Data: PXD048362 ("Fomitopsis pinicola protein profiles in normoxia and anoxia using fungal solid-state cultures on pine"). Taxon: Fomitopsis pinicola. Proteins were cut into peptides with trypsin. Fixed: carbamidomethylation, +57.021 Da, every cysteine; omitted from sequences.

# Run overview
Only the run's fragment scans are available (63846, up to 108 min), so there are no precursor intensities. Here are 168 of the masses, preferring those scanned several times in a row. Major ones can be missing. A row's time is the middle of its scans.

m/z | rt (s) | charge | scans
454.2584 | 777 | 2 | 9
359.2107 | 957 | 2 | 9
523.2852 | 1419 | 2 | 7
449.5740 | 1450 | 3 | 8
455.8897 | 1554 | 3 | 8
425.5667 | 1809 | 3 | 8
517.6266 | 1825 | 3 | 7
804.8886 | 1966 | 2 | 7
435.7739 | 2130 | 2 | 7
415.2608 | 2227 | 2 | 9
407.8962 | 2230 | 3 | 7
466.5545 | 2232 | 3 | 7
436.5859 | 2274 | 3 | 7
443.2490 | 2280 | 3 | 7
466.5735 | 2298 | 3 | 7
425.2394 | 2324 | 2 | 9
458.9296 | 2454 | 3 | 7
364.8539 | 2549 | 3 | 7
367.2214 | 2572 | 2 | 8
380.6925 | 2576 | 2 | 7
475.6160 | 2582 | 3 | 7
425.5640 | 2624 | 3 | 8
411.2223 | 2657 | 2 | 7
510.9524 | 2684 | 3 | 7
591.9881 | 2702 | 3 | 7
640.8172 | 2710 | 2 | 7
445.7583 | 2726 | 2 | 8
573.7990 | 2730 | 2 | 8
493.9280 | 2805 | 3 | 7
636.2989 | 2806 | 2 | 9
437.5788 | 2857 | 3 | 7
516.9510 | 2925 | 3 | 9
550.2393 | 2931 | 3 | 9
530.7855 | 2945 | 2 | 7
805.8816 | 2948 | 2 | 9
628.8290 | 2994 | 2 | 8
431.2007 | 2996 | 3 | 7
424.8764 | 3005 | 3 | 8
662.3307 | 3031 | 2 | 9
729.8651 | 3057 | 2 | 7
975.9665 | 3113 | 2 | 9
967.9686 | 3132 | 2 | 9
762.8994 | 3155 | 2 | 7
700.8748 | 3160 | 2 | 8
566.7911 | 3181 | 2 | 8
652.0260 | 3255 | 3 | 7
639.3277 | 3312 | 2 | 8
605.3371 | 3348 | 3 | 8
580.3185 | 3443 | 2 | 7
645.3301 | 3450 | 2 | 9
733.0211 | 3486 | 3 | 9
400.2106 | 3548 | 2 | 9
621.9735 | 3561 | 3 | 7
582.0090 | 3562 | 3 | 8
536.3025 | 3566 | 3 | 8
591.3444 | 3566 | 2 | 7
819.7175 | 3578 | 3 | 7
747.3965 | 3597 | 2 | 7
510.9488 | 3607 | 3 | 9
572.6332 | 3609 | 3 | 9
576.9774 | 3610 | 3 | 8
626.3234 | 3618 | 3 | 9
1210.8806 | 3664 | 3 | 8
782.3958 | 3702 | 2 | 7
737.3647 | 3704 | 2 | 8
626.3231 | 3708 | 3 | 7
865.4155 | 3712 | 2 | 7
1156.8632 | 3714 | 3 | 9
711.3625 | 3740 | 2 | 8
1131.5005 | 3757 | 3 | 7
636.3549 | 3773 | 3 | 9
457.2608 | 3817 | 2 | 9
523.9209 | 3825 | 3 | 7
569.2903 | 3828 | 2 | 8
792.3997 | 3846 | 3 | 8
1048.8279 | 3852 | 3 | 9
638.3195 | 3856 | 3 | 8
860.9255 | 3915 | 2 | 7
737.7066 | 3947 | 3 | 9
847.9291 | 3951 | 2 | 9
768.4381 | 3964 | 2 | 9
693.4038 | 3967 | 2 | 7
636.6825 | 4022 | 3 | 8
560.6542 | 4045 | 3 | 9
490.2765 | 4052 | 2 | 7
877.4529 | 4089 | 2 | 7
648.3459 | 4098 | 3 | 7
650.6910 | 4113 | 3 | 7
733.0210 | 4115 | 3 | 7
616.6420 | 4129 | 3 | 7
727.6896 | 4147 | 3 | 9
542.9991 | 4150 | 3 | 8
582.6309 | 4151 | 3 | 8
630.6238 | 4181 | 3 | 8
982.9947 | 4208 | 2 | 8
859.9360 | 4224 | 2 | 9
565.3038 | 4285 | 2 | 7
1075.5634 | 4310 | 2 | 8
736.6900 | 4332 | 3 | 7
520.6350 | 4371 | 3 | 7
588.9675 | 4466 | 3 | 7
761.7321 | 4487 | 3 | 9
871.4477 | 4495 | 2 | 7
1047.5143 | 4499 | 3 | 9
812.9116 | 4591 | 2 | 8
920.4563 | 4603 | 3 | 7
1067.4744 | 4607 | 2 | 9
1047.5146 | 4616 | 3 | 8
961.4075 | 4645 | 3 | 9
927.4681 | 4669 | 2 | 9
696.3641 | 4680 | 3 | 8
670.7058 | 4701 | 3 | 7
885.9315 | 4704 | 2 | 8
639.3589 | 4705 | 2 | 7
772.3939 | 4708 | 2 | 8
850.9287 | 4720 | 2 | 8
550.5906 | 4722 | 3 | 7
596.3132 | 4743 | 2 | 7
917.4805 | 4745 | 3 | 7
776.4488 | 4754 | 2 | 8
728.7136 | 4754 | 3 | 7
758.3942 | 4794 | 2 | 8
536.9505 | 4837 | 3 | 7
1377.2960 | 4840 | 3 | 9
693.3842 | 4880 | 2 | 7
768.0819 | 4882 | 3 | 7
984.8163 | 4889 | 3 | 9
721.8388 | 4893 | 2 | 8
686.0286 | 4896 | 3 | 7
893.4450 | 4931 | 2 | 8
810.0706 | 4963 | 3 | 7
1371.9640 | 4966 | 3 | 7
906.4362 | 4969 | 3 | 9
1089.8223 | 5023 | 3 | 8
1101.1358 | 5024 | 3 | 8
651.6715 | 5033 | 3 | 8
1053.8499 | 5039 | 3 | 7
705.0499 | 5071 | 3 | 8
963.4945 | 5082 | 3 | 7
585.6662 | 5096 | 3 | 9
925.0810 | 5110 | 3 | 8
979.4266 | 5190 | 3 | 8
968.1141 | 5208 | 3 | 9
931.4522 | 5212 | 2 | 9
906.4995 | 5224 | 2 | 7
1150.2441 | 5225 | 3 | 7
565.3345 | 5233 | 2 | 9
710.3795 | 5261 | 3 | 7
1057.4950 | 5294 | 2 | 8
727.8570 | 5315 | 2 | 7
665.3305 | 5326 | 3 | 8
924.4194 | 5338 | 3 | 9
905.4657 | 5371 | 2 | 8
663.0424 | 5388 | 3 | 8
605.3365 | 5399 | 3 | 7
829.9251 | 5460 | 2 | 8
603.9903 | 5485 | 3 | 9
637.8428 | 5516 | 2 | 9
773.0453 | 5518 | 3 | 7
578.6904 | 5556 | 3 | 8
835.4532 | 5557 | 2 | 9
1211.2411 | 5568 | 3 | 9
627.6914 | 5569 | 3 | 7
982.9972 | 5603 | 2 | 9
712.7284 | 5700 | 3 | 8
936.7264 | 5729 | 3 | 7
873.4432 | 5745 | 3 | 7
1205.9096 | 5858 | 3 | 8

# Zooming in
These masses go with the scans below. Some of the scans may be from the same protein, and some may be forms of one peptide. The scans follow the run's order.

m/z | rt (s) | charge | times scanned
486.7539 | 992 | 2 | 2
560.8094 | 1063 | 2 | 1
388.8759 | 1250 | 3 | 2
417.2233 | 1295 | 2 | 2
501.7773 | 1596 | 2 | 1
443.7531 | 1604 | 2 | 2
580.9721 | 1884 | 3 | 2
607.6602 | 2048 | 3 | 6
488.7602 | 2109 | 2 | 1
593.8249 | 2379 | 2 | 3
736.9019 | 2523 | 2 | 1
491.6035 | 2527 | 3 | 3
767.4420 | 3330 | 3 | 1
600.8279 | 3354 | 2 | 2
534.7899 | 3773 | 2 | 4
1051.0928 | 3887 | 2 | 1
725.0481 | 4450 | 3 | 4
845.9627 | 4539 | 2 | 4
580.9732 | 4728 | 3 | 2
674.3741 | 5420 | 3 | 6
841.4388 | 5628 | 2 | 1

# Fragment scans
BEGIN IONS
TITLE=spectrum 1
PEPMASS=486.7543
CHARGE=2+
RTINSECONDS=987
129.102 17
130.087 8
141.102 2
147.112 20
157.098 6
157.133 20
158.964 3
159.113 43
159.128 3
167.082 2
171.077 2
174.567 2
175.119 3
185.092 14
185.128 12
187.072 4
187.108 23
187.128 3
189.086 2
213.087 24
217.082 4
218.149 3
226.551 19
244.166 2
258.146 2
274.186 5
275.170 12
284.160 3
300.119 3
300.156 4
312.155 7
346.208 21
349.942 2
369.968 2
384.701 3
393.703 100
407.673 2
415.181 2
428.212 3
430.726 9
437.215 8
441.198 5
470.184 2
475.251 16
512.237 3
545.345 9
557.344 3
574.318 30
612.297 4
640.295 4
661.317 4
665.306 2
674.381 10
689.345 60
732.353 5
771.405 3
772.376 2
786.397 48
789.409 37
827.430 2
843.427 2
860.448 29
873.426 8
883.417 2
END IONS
Fragment assignments:
147.112: y1+ +K
218.149: y2+ +A
275.170: y3+ +G
346.208: y4+ +A
475.251: y5+ +E
574.318: y6+ +V
689.345: y7+ +D
786.397: y8+ +P
393.703: y8++
873.426: y9+ +S
437.215: y9++
187.108: b2+ +VS
284.160: b3+ +P
129.102: y1-H2O+
130.087: y1-NH3+
258.146: y3-NH3+
384.701: y8-H2O++
428.212: y9-H2O++
159.113: a2+
157.098: int SP-CO
167.082: int SP-H2O
185.092: int SP
213.087: int PD
300.119: int SPD
312.155: int PDV
415.181: int DVEA
441.198: int PDVE
512.237: int PDVEA
Match: VSPDVEAGAK (confident, 99%)
Probably mixed in: LADELREK [z=2] - b2+ 185.128, b3+ 300.156, y5+ 674.381, y6+ 789.409, b7+ 827.430, y7+ 860.448

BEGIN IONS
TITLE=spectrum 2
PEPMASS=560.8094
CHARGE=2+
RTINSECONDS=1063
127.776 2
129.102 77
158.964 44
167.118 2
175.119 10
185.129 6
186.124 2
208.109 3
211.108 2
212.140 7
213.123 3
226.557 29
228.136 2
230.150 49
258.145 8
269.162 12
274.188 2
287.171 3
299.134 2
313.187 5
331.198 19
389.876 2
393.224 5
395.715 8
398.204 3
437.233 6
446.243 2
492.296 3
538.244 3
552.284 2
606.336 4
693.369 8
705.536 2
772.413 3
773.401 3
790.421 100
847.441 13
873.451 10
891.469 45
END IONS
Fragment assignments:
175.119: y1+ +R
393.224: y3+ +AF
492.296: y4+ +V
606.336: y5+ +N
693.369: y6+ +S
790.421: y7+ +P
395.715: y7++
891.469: y8+ +T
446.243: y8++
230.150: b2+ +TK
331.198: b3+ +T
258.145: b5++ +PS
772.413: y7-H2O+
773.401: y7-NH3+
873.451: y8-H2O+
437.233: y8-H2O++
212.140: b2-H2O+
213.123: b2-NH3+
313.187: b3-H2O+
299.134: int PSN
398.204: int PSNV
Match: TKTPSNVAFR (confident, 99%)

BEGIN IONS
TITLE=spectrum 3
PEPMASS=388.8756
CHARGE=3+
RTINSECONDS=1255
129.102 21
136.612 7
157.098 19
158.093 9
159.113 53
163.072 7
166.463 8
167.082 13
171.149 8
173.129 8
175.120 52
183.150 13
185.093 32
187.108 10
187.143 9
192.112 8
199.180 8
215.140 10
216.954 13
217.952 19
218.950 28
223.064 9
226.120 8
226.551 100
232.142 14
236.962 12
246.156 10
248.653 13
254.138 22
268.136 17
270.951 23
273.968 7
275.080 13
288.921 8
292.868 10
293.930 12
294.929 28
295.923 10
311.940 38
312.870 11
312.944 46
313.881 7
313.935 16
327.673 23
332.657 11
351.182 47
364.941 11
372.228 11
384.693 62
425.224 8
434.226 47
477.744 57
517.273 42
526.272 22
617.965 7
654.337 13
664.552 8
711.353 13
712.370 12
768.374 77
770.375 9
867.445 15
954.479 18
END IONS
Fragment assignments:
175.120: y1+ +R
232.142: y2+ +G
517.273: y5+ +EGV
654.337: y6+ +H
327.673: y6++
711.353: y7+ +G
768.374: y8+ +G
384.693: y8++
867.445: y9+ +V
434.226: y9++
954.479: y10+ +S
477.744: y10++
526.272: y11++ +P
351.182: y11+++
158.093: y1-NH3+
425.224: y9-H2O++
183.150: a2+
Match: LPSVGGHEGVGR (confident, 99%)

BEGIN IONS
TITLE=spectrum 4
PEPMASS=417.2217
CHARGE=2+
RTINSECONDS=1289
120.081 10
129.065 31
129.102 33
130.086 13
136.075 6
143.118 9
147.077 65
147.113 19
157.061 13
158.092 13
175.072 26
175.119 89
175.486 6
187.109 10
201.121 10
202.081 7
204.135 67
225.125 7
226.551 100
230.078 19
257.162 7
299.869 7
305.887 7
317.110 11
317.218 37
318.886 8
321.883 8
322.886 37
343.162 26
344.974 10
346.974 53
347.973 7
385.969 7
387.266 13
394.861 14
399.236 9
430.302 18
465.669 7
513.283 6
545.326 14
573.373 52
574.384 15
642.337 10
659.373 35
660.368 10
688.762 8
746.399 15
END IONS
Fragment assignments:
147.113: y1+ +K
204.135: y2+ +G
317.218: y3+ +L
430.302: y4+ +L
545.326: y5+ +D
659.373: y6+ +N
746.399: y7+ +S
175.072: b2+ +SS
129.102: y1-H2O+
130.086: y1-NH3+
187.109: y2-NH3+
157.061: b2-H2O+
147.077: a2+
317.110: int SND
343.162: int NDL
Match: SSNDLLGK (confident, 99%)

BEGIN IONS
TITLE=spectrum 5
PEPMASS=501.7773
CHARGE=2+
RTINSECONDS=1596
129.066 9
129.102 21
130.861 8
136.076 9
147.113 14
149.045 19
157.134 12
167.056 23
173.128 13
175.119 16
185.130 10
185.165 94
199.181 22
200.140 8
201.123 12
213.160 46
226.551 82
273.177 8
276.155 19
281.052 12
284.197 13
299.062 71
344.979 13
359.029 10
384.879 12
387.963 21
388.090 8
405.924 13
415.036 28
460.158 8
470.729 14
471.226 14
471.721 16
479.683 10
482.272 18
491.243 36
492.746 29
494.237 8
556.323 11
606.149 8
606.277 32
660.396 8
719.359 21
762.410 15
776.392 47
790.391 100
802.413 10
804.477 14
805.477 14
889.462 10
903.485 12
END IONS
Fragment assignments:
147.113: y1+ +K
276.155: y2+ +E
491.243: y5+ +SGA
606.277: y6+ +D
719.359: y7+ +I
790.391: y8+ +A
903.485: y9+ +L
213.160: b2+ +VL
284.197: b3+ +A
129.102: y1-H2O+
185.165: a2+
Match: VLAIDSGAEK (confident, 99%)

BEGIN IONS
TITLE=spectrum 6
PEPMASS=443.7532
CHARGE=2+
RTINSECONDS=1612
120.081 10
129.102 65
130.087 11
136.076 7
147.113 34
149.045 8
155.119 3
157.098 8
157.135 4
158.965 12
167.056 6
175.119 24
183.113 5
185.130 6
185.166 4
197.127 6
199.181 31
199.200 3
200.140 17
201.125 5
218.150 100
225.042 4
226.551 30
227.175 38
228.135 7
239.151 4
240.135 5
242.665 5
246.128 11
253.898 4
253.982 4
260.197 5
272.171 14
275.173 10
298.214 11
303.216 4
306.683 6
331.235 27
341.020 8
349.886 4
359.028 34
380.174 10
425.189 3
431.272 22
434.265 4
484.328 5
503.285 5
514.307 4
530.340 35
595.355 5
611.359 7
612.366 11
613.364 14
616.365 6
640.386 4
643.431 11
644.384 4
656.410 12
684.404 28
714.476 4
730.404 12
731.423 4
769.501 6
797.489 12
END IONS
Fragment assignments:
147.113: y1+ +K
218.150: y2+ +A
275.173: y3+ +G
503.285: y5+ +EV
616.365: y6+ +L
730.404: y7+ +N
157.098: b2+ +GV
130.087: y1-NH3+
200.140: y2-H2O+
201.125: y2-NH3+
129.102: a2+
228.135: int VGA
Match: GVNLEVGAK (confident, 99%)

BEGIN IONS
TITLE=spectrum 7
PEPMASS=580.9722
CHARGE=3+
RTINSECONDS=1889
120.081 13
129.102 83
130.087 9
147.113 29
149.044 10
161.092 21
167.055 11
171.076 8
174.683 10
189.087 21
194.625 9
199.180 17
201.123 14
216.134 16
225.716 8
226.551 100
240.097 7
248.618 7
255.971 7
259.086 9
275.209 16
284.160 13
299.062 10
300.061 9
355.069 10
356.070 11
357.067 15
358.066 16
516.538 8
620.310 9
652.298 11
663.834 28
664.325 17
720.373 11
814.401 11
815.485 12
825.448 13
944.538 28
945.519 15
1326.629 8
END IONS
Fragment assignments:
147.113: y1+ +K
275.209: y2+ +K
825.448: y7+
620.310: y11++
1326.629: y12+ +S
663.834: y12++
720.373: y13++ +I
189.087: b2+ +TS
129.102: y1-H2O+
130.087: y1-NH3+
171.076: b2-H2O+
284.160: b3-H2O+
161.092: a2+
Match: TSLISGDLEGKYSDKK (fairly confident, 90%)

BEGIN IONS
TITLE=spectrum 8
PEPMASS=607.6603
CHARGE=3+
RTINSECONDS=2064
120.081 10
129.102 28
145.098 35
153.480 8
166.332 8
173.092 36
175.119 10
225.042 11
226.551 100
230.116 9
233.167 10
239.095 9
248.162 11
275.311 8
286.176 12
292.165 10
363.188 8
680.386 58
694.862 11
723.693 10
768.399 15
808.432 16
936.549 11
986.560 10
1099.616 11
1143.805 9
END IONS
Fragment assignments:
175.119: y1+ +R
292.165: y5++
680.386: y6+ +P
808.432: y7+ +Q
936.549: y8+ +K
1099.616: y9+ +Y
694.862: y12++ +TST
768.399: y13++ +F
173.092: b2+ +TA
286.176: b3+ +L
145.098: a2+
120.081: imm(F)
Match: TALFTSTYKQPGLHTR (confident, 99%)

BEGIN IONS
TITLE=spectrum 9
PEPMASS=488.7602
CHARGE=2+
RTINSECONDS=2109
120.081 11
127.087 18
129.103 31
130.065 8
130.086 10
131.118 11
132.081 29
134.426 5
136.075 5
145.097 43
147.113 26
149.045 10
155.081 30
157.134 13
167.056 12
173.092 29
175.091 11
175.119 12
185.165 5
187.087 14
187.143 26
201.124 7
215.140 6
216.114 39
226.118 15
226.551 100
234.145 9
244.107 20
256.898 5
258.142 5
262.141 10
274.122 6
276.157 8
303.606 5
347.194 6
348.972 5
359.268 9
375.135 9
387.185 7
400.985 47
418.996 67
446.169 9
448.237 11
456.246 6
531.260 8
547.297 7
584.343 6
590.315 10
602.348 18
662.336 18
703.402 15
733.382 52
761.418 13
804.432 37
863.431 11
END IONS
Fragment assignments:
147.113: y1+ +K
276.157: y2+ +E
347.194: y3+ +A
590.315: y6+ +SVG
703.402: y7+ +L
863.431: y8+ +C
274.122: b2+ +LC
129.103: y1-H2O+
130.086: y1-NH3+
258.142: y2-H2O+
387.185: y4-NH3+
Match: LCLSVGAEK (fairly confident, 90%)

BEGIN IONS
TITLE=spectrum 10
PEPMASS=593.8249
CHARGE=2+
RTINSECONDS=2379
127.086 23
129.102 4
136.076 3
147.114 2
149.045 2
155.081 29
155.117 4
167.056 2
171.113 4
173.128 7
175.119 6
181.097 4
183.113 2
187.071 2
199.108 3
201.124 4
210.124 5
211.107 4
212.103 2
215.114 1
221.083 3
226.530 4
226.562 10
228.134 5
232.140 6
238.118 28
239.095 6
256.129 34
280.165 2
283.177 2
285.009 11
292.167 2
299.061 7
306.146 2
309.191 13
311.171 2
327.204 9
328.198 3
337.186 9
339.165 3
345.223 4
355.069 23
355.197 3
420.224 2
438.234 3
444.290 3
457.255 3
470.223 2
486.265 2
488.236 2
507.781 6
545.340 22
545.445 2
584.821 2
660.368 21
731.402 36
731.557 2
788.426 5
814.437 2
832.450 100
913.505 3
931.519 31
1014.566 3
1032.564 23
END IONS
Fragment assignments:
175.119: y1+ +R
232.140: y2+ +G
345.223: y3+ +I
444.290: y4+ +V
545.340: y5+ +T
660.368: y6+ +D
731.402: y7+ +A
832.450: y8+ +T
931.519: y9+ +V
1032.564: y10+ +T
155.081: b2+ +GP
256.129: b3+ +T
355.197: b4+ +V
215.114: y2-NH3+
328.198: y3-NH3+
814.437: y8-H2O+
913.505: y9-H2O+
457.255: y9-H2O++
507.781: y10-H2O++
238.118: b3-H2O+
337.186: b4-H2O+
438.234: b5-H2O+
127.086: a2+
228.134: a3+
327.204: a4+
584.821: prec-H2O++
171.113: int IG
173.128: int TV-CO
181.097: int PT-H2O
183.113: int TV-H2O
187.071: int AD
199.108: int PT
201.124: int TV
Match: GPTVTADTVIGR (confident, 99%)

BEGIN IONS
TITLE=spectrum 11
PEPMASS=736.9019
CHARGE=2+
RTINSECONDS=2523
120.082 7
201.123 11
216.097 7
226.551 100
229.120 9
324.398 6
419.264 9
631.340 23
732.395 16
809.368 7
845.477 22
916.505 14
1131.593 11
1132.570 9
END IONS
Fragment assignments:
419.264: y4+
631.340: y6+ +PD
732.395: y7+ +T
845.477: y8+ +L
916.505: y9+ +A
1131.593: y11+ +NT
229.120: b2+ +LD
201.123: a2+
216.097: int NT
Match: LDLNTALTPDKGSK (confident, 99%)

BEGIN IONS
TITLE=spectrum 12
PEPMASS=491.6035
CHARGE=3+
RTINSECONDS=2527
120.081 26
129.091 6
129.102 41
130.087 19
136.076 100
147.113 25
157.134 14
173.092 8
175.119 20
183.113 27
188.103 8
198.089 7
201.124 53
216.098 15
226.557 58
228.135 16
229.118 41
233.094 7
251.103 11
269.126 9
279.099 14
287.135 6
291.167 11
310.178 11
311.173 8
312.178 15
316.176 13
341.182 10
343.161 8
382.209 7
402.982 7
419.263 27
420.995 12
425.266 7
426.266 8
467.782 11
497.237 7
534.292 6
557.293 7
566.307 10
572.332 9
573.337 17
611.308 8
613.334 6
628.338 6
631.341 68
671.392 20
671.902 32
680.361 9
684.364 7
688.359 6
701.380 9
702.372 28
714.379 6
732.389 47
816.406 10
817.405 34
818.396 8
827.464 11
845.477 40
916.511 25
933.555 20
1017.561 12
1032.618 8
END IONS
Same neutral mass as scan 11, in a different charge state and at about the same time. Recurring here: scan 11's b2+, y4+, y6+, y7+, y8+ and y9+.
Fragment assignments:
147.113: y1+ +K
291.167: y3+ +GS
419.263: y4+ +K
534.292: y5+ +D
631.341: y6+ +P
316.176: y6++
732.389: y7+ +T
845.477: y8+ +L
916.511: y9+ +A
1017.561: y10+ +T
566.307: y11++ +N
680.361: y13++ +DL
229.118: b2+ +LD
557.293: b5+ +LNT
628.338: b6+ +A
129.102: y1-H2O+
130.087: y1-NH3+
613.334: y6-H2O+
714.379: y7-H2O+
827.464: y8-H2O+
611.308: b6-NH3+
201.124: a2+
269.126: int NTA-H2O
287.135: int NTA
341.182: int PDK
343.161: int DLN
Match: LDLNTALTPDKGSK (confident, 99%)

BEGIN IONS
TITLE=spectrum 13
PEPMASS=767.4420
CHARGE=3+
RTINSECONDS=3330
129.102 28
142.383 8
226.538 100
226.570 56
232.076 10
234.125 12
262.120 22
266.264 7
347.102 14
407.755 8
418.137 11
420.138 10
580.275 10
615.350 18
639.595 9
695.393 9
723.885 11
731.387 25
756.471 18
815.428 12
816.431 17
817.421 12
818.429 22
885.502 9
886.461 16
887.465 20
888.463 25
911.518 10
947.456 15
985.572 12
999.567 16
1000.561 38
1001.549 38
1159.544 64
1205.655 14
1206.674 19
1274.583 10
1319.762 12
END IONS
Fragment assignments:
756.471: y7+
985.572: y9+ +TQ
1205.655: y11+ +GY
695.393: y13++ +AL
911.518: b9+
816.431: b16++
999.567: b19++ +LRP
129.102: y1-H2O+
Match: AKINNSGILALGYTQSLRPGVK (fairly confident, 90%)

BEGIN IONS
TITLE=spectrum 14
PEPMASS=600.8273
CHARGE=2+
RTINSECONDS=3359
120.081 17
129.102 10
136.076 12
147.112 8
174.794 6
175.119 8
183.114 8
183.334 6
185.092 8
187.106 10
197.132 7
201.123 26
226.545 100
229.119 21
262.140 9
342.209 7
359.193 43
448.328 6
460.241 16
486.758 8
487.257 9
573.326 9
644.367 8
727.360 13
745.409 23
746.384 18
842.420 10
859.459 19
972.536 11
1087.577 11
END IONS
Compared with scan 12, this peptide measures about 272.15 Da lighter. Shared peaks include scan 12's b2+ and y1+. Shifted by that mass: scan 12's y5+ to 262.140 (y2+ here), y6+ to 359.193 (y3+ here), y7+ to 460.241 (y4+ here), y8+ to 573.326 (y5+ here), y9+ to 644.367 (y6+ here).
Fragment assignments:
147.112: y1+ +K
262.140: y2+ +D
359.193: y3+ +P
460.241: y4+ +T
573.326: y5+ +L
644.367: y6+ +A
745.409: y7+ +T
859.459: y8+ +N
972.536: y9+ +L
1087.577: y10+ +D
229.119: b2+ +LD
342.209: b3+ +L
129.102: y1-H2O+
842.420: y8-NH3+
201.123: a2+
Match: LDLNTALTPDK (confident, 99%)

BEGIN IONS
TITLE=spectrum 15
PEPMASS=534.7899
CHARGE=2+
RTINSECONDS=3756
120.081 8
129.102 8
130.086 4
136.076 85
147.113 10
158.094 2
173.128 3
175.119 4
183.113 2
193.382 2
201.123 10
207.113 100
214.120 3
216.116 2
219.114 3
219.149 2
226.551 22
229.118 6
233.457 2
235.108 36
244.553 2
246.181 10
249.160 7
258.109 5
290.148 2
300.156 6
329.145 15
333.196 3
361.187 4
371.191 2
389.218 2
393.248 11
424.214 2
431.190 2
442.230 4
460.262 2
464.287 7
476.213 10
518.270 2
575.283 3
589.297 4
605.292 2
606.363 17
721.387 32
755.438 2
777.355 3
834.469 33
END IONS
Fragment assignments:
147.113: y1+ +K
246.181: y2+ +V
393.248: y3+ +F
464.287: y4+ +A
606.363: y6+ +AA
721.387: y7+ +D
834.469: y8+ +L
235.108: b2+ +AY
605.292: b6+
129.102: y1-H2O+
130.086: y1-NH3+
207.113: a2+
201.123: int LD-CO
214.120: int AAA
219.114: int AF
229.118: int LD
258.109: int DAA
290.148: int AAF
300.156: int LDA
329.145: int DAAA
361.187: int AAAF
371.191: int LDAA
389.218: int AAFV
120.081: imm(F)
136.076: imm(Y)
Match: AYLDAAAFVK (confident, 99%)

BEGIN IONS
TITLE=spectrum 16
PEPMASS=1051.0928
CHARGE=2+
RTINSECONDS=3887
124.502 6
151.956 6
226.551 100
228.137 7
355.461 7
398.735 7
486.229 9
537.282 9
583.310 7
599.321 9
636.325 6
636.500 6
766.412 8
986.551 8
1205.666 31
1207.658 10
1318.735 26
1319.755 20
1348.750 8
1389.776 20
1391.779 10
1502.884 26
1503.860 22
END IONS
Fragment assignments:
1205.666: y11+
1318.735: y12+ +L
1389.776: y13+ +A
1502.884: y14+ +L
228.137: b2+ +IN
486.229: b5+ +NSG
599.321: b6+ +I
766.412: b8-NH3+
Match: INNSGILALGYTQSLRPGVK (fairly confident, 90%)

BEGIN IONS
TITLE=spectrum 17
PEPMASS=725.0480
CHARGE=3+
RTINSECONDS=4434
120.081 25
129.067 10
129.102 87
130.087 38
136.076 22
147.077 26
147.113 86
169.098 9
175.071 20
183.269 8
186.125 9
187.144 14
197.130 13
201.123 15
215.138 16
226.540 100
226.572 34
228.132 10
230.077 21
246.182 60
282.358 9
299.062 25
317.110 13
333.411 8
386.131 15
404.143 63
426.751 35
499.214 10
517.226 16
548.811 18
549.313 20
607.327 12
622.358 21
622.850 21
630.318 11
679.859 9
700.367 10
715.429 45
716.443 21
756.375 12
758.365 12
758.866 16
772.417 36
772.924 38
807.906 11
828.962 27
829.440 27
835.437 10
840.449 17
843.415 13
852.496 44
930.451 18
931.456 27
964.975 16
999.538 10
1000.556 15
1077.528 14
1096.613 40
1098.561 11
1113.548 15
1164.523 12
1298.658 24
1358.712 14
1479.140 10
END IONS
Fragment assignments:
147.113: y1+ +K
246.182: y2+ +V
715.429: y7+
852.496: y8+ +H
426.751: y8++
1096.613: y10+ +PF
548.811: y10++
1358.712: y12+ +DF
679.859: y12++
772.417: y14++ +GK
828.962: y15++ +L
175.071: b2+ +SS
404.143: b4+ +ND
517.226: b5+ +L
630.318: b6+ +L
930.451: b9+ +GKD
1077.528: b10+ +F
758.365: b14++
807.906: b15++ +V
843.415: b16++ +A
129.102: y1-H2O+
130.087: y1-NH3+
386.131: b4-H2O+
499.214: b5-H2O+
147.077: a2+
186.125: int GK
230.077: int ND
317.110: int SND
120.081: imm(F)
549.313: y10++ isotope
758.866: b14++ isotope
772.924: y14++ isotope
Match: SSNDLLGKDFPFHGVALEVK (confident, 99%)

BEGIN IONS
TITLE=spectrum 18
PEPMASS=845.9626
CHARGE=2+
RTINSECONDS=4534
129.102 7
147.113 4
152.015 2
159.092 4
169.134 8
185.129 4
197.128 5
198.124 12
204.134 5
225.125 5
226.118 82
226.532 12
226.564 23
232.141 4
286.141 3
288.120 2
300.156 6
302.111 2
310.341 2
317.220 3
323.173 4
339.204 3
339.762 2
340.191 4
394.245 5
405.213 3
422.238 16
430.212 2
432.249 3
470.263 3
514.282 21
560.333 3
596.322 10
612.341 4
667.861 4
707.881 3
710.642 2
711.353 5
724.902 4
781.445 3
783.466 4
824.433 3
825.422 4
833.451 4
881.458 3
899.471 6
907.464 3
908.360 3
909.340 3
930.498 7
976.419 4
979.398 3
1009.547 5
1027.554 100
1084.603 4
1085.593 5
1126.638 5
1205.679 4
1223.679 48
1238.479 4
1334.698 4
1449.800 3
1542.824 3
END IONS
Fragment assignments:
147.113: y1+ +K
204.134: y2+ +G
317.220: y3+ +L
432.249: y4+ +D
560.333: y5+ +K
833.451: y7+ +SW
930.498: y8+ +P
1027.554: y9+ +P
514.282: y9++
1126.638: y10+ +V
1223.679: y11+ +P
612.341: y11++
724.902: y13++ +PQ
781.445: y14++ +L
340.191: b3+ +[+42.0106]-SLP
129.102: y1-H2O+
1009.547: y9-H2O+
1205.679: y11-H2O+
1334.698: y12-NH3+
667.861: y12-NH3++
225.125: b2-H2O+
169.134: int PV-CO
197.128: int PV
198.124: int PQ-CO
226.118: int PQ
286.141: int DLG
323.173: int PQP
339.204: int LPQ
422.238: int PQPV
596.322: int PPSWK
159.092: imm(W)
Match: [+42.0106]-SLPQPVPPSWKDLGK (confident, 99%)
Probably mixed in: IADVALAYAAAGAHCVAPSDMMDGR [z=3] - b2+ 185.129, y2+ 232.141, b3+ 300.156, b5+ 470.263, y8+ 908.360, y9+ 979.398

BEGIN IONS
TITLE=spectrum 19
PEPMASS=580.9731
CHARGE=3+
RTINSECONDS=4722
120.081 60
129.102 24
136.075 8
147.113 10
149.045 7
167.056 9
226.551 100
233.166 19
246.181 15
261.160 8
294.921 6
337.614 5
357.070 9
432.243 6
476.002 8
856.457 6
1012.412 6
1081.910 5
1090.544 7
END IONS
Fragment assignments:
147.113: y1+ +K
246.181: y2+ +V
432.243: y4+ +AD
1090.544: y10+
261.160: b2+ +FL
129.102: y1-H2O+
233.166: a2+
120.081: imm(F)
Match: FLDFKESTDLIADVK (fairly confident, 90%)

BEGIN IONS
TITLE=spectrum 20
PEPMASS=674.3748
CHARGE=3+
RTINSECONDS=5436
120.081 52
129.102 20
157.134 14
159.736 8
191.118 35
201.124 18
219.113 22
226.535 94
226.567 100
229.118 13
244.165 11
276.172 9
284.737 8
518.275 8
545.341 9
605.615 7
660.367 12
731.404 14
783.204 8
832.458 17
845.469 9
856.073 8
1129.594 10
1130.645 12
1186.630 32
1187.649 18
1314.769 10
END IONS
Compared with scan 10, the neutral mass is about 834.47 Da heavier. Shared peaks include that scan's y5+, y6+, y7+ and y8+.
Fragment assignments:
545.341: y5+
660.367: y6+ +D
731.404: y7+ +A
832.458: y8+ +T
845.469: y16++
219.113: b2+ +AF
191.118: a2+
120.081: imm(F)
Match: AFLDLFKGPTVTADTVIGR (fairly confident, 90%)

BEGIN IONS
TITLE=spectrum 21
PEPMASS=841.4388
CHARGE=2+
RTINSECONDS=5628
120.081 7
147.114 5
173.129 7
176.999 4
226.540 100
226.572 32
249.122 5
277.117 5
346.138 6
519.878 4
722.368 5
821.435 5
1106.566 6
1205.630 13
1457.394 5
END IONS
Fragment assignments:
147.114: y1+ +K
722.368: y6+
821.435: y7+ +V
1106.566: y10+ +ADV
1205.630: y11+ +V
277.117: b2+ +EF
346.138: b3-H2O+
249.122: a2+
120.081: imm(F)
Match: EFSIVADVVSDYPLK (fairly confident, 90%)

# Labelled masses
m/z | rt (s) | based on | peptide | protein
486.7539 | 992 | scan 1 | VSPDVEAGAK | Voltage-dependent ion-selective channel (S8DWK0)
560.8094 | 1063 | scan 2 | TKTPSNVAFR | Voltage-dependent ion-selective channel (S8DWK0)
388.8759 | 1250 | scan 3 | LPSVGGHEGVGR | alcohol dehydrogenase (S8FFE8)
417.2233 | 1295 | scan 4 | SSNDLLGK | Voltage-dependent ion-selective channel (S8DWK0)
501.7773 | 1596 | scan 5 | VLAIDSGAEK | alcohol dehydrogenase (S8FFE8)
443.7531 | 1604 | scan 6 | GVNLEVGAK | Voltage-dependent ion-selective channel (S8DWK0)
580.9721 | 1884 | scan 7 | TSLISGDLEGKYSDKK | Voltage-dependent ion-selective channel (S8DWK0)
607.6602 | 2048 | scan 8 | TALFTSTYKQPGLHTR | Voltage-dependent ion-selective channel (S8DWK0)
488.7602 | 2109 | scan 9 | LCLSVGAEK | alcohol dehydrogenase (S8FFE8)
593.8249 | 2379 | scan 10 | GPTVTADTVIGR | Voltage-dependent ion-selective channel (S8DWK0)
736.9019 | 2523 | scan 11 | LDLNTALTPDKGSK | Voltage-dependent ion-selective channel (S8DWK0)
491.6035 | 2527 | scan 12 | LDLNTALTPDKGSK | Voltage-dependent ion-selective channel (S8DWK0)
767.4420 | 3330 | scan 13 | AKINNSGILALGYTQSLRPGVK | Voltage-dependent ion-selective channel (S8DWK0)
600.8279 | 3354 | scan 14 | LDLNTALTPDK | Voltage-dependent ion-selective channel (S8DWK0)
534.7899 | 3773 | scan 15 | AYLDAAAFVK | Voltage-dependent ion-selective channel (S8DWK0)
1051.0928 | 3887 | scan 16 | INNSGILALGYTQSLRPGVK | Voltage-dependent ion-selective channel (S8DWK0)
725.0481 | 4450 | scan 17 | SSNDLLGKDFPFHGVALEVK | Voltage-dependent ion-selective channel (S8DWK0)
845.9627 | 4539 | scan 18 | [+42.0106]-SLPQPVPPSWKDLGK | Voltage-dependent ion-selective channel (S8DWK0)
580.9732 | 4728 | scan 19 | FLDFKESTDLIADVK | alcohol dehydrogenase (S8FFE8)
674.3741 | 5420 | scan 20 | AFLDLFKGPTVTADTVIGR | Voltage-dependent ion-selective channel (S8DWK0)
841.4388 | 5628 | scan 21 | EFSIVADVVSDYPLK | alcohol dehydrogenase (S8FFE8)

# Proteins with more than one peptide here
- Scans 1, 2, 4, 6, 7, 8, 10, 11, 12, 13, 14, 15, 16, 17, 18 and 20: 15 peptides of Voltage-dependent ion-selective channel (FOMPIDRAFT_1024988, S8DWK0, Fomitopsis schrenkii). These scans cover residues 2-46, 55-70, 101-149, 202-211 and 222-262 of its 294 residues.
- Scans 3, 5, 9, 19 and 21: 5 peptides of alcohol dehydrogenase (FOMPIDRAFT_1032108, S8FFE8, Fomitopsis schrenkii). These scans cover residues 18-32, 69-80, 209-218 and 221-244 of its 357 residues.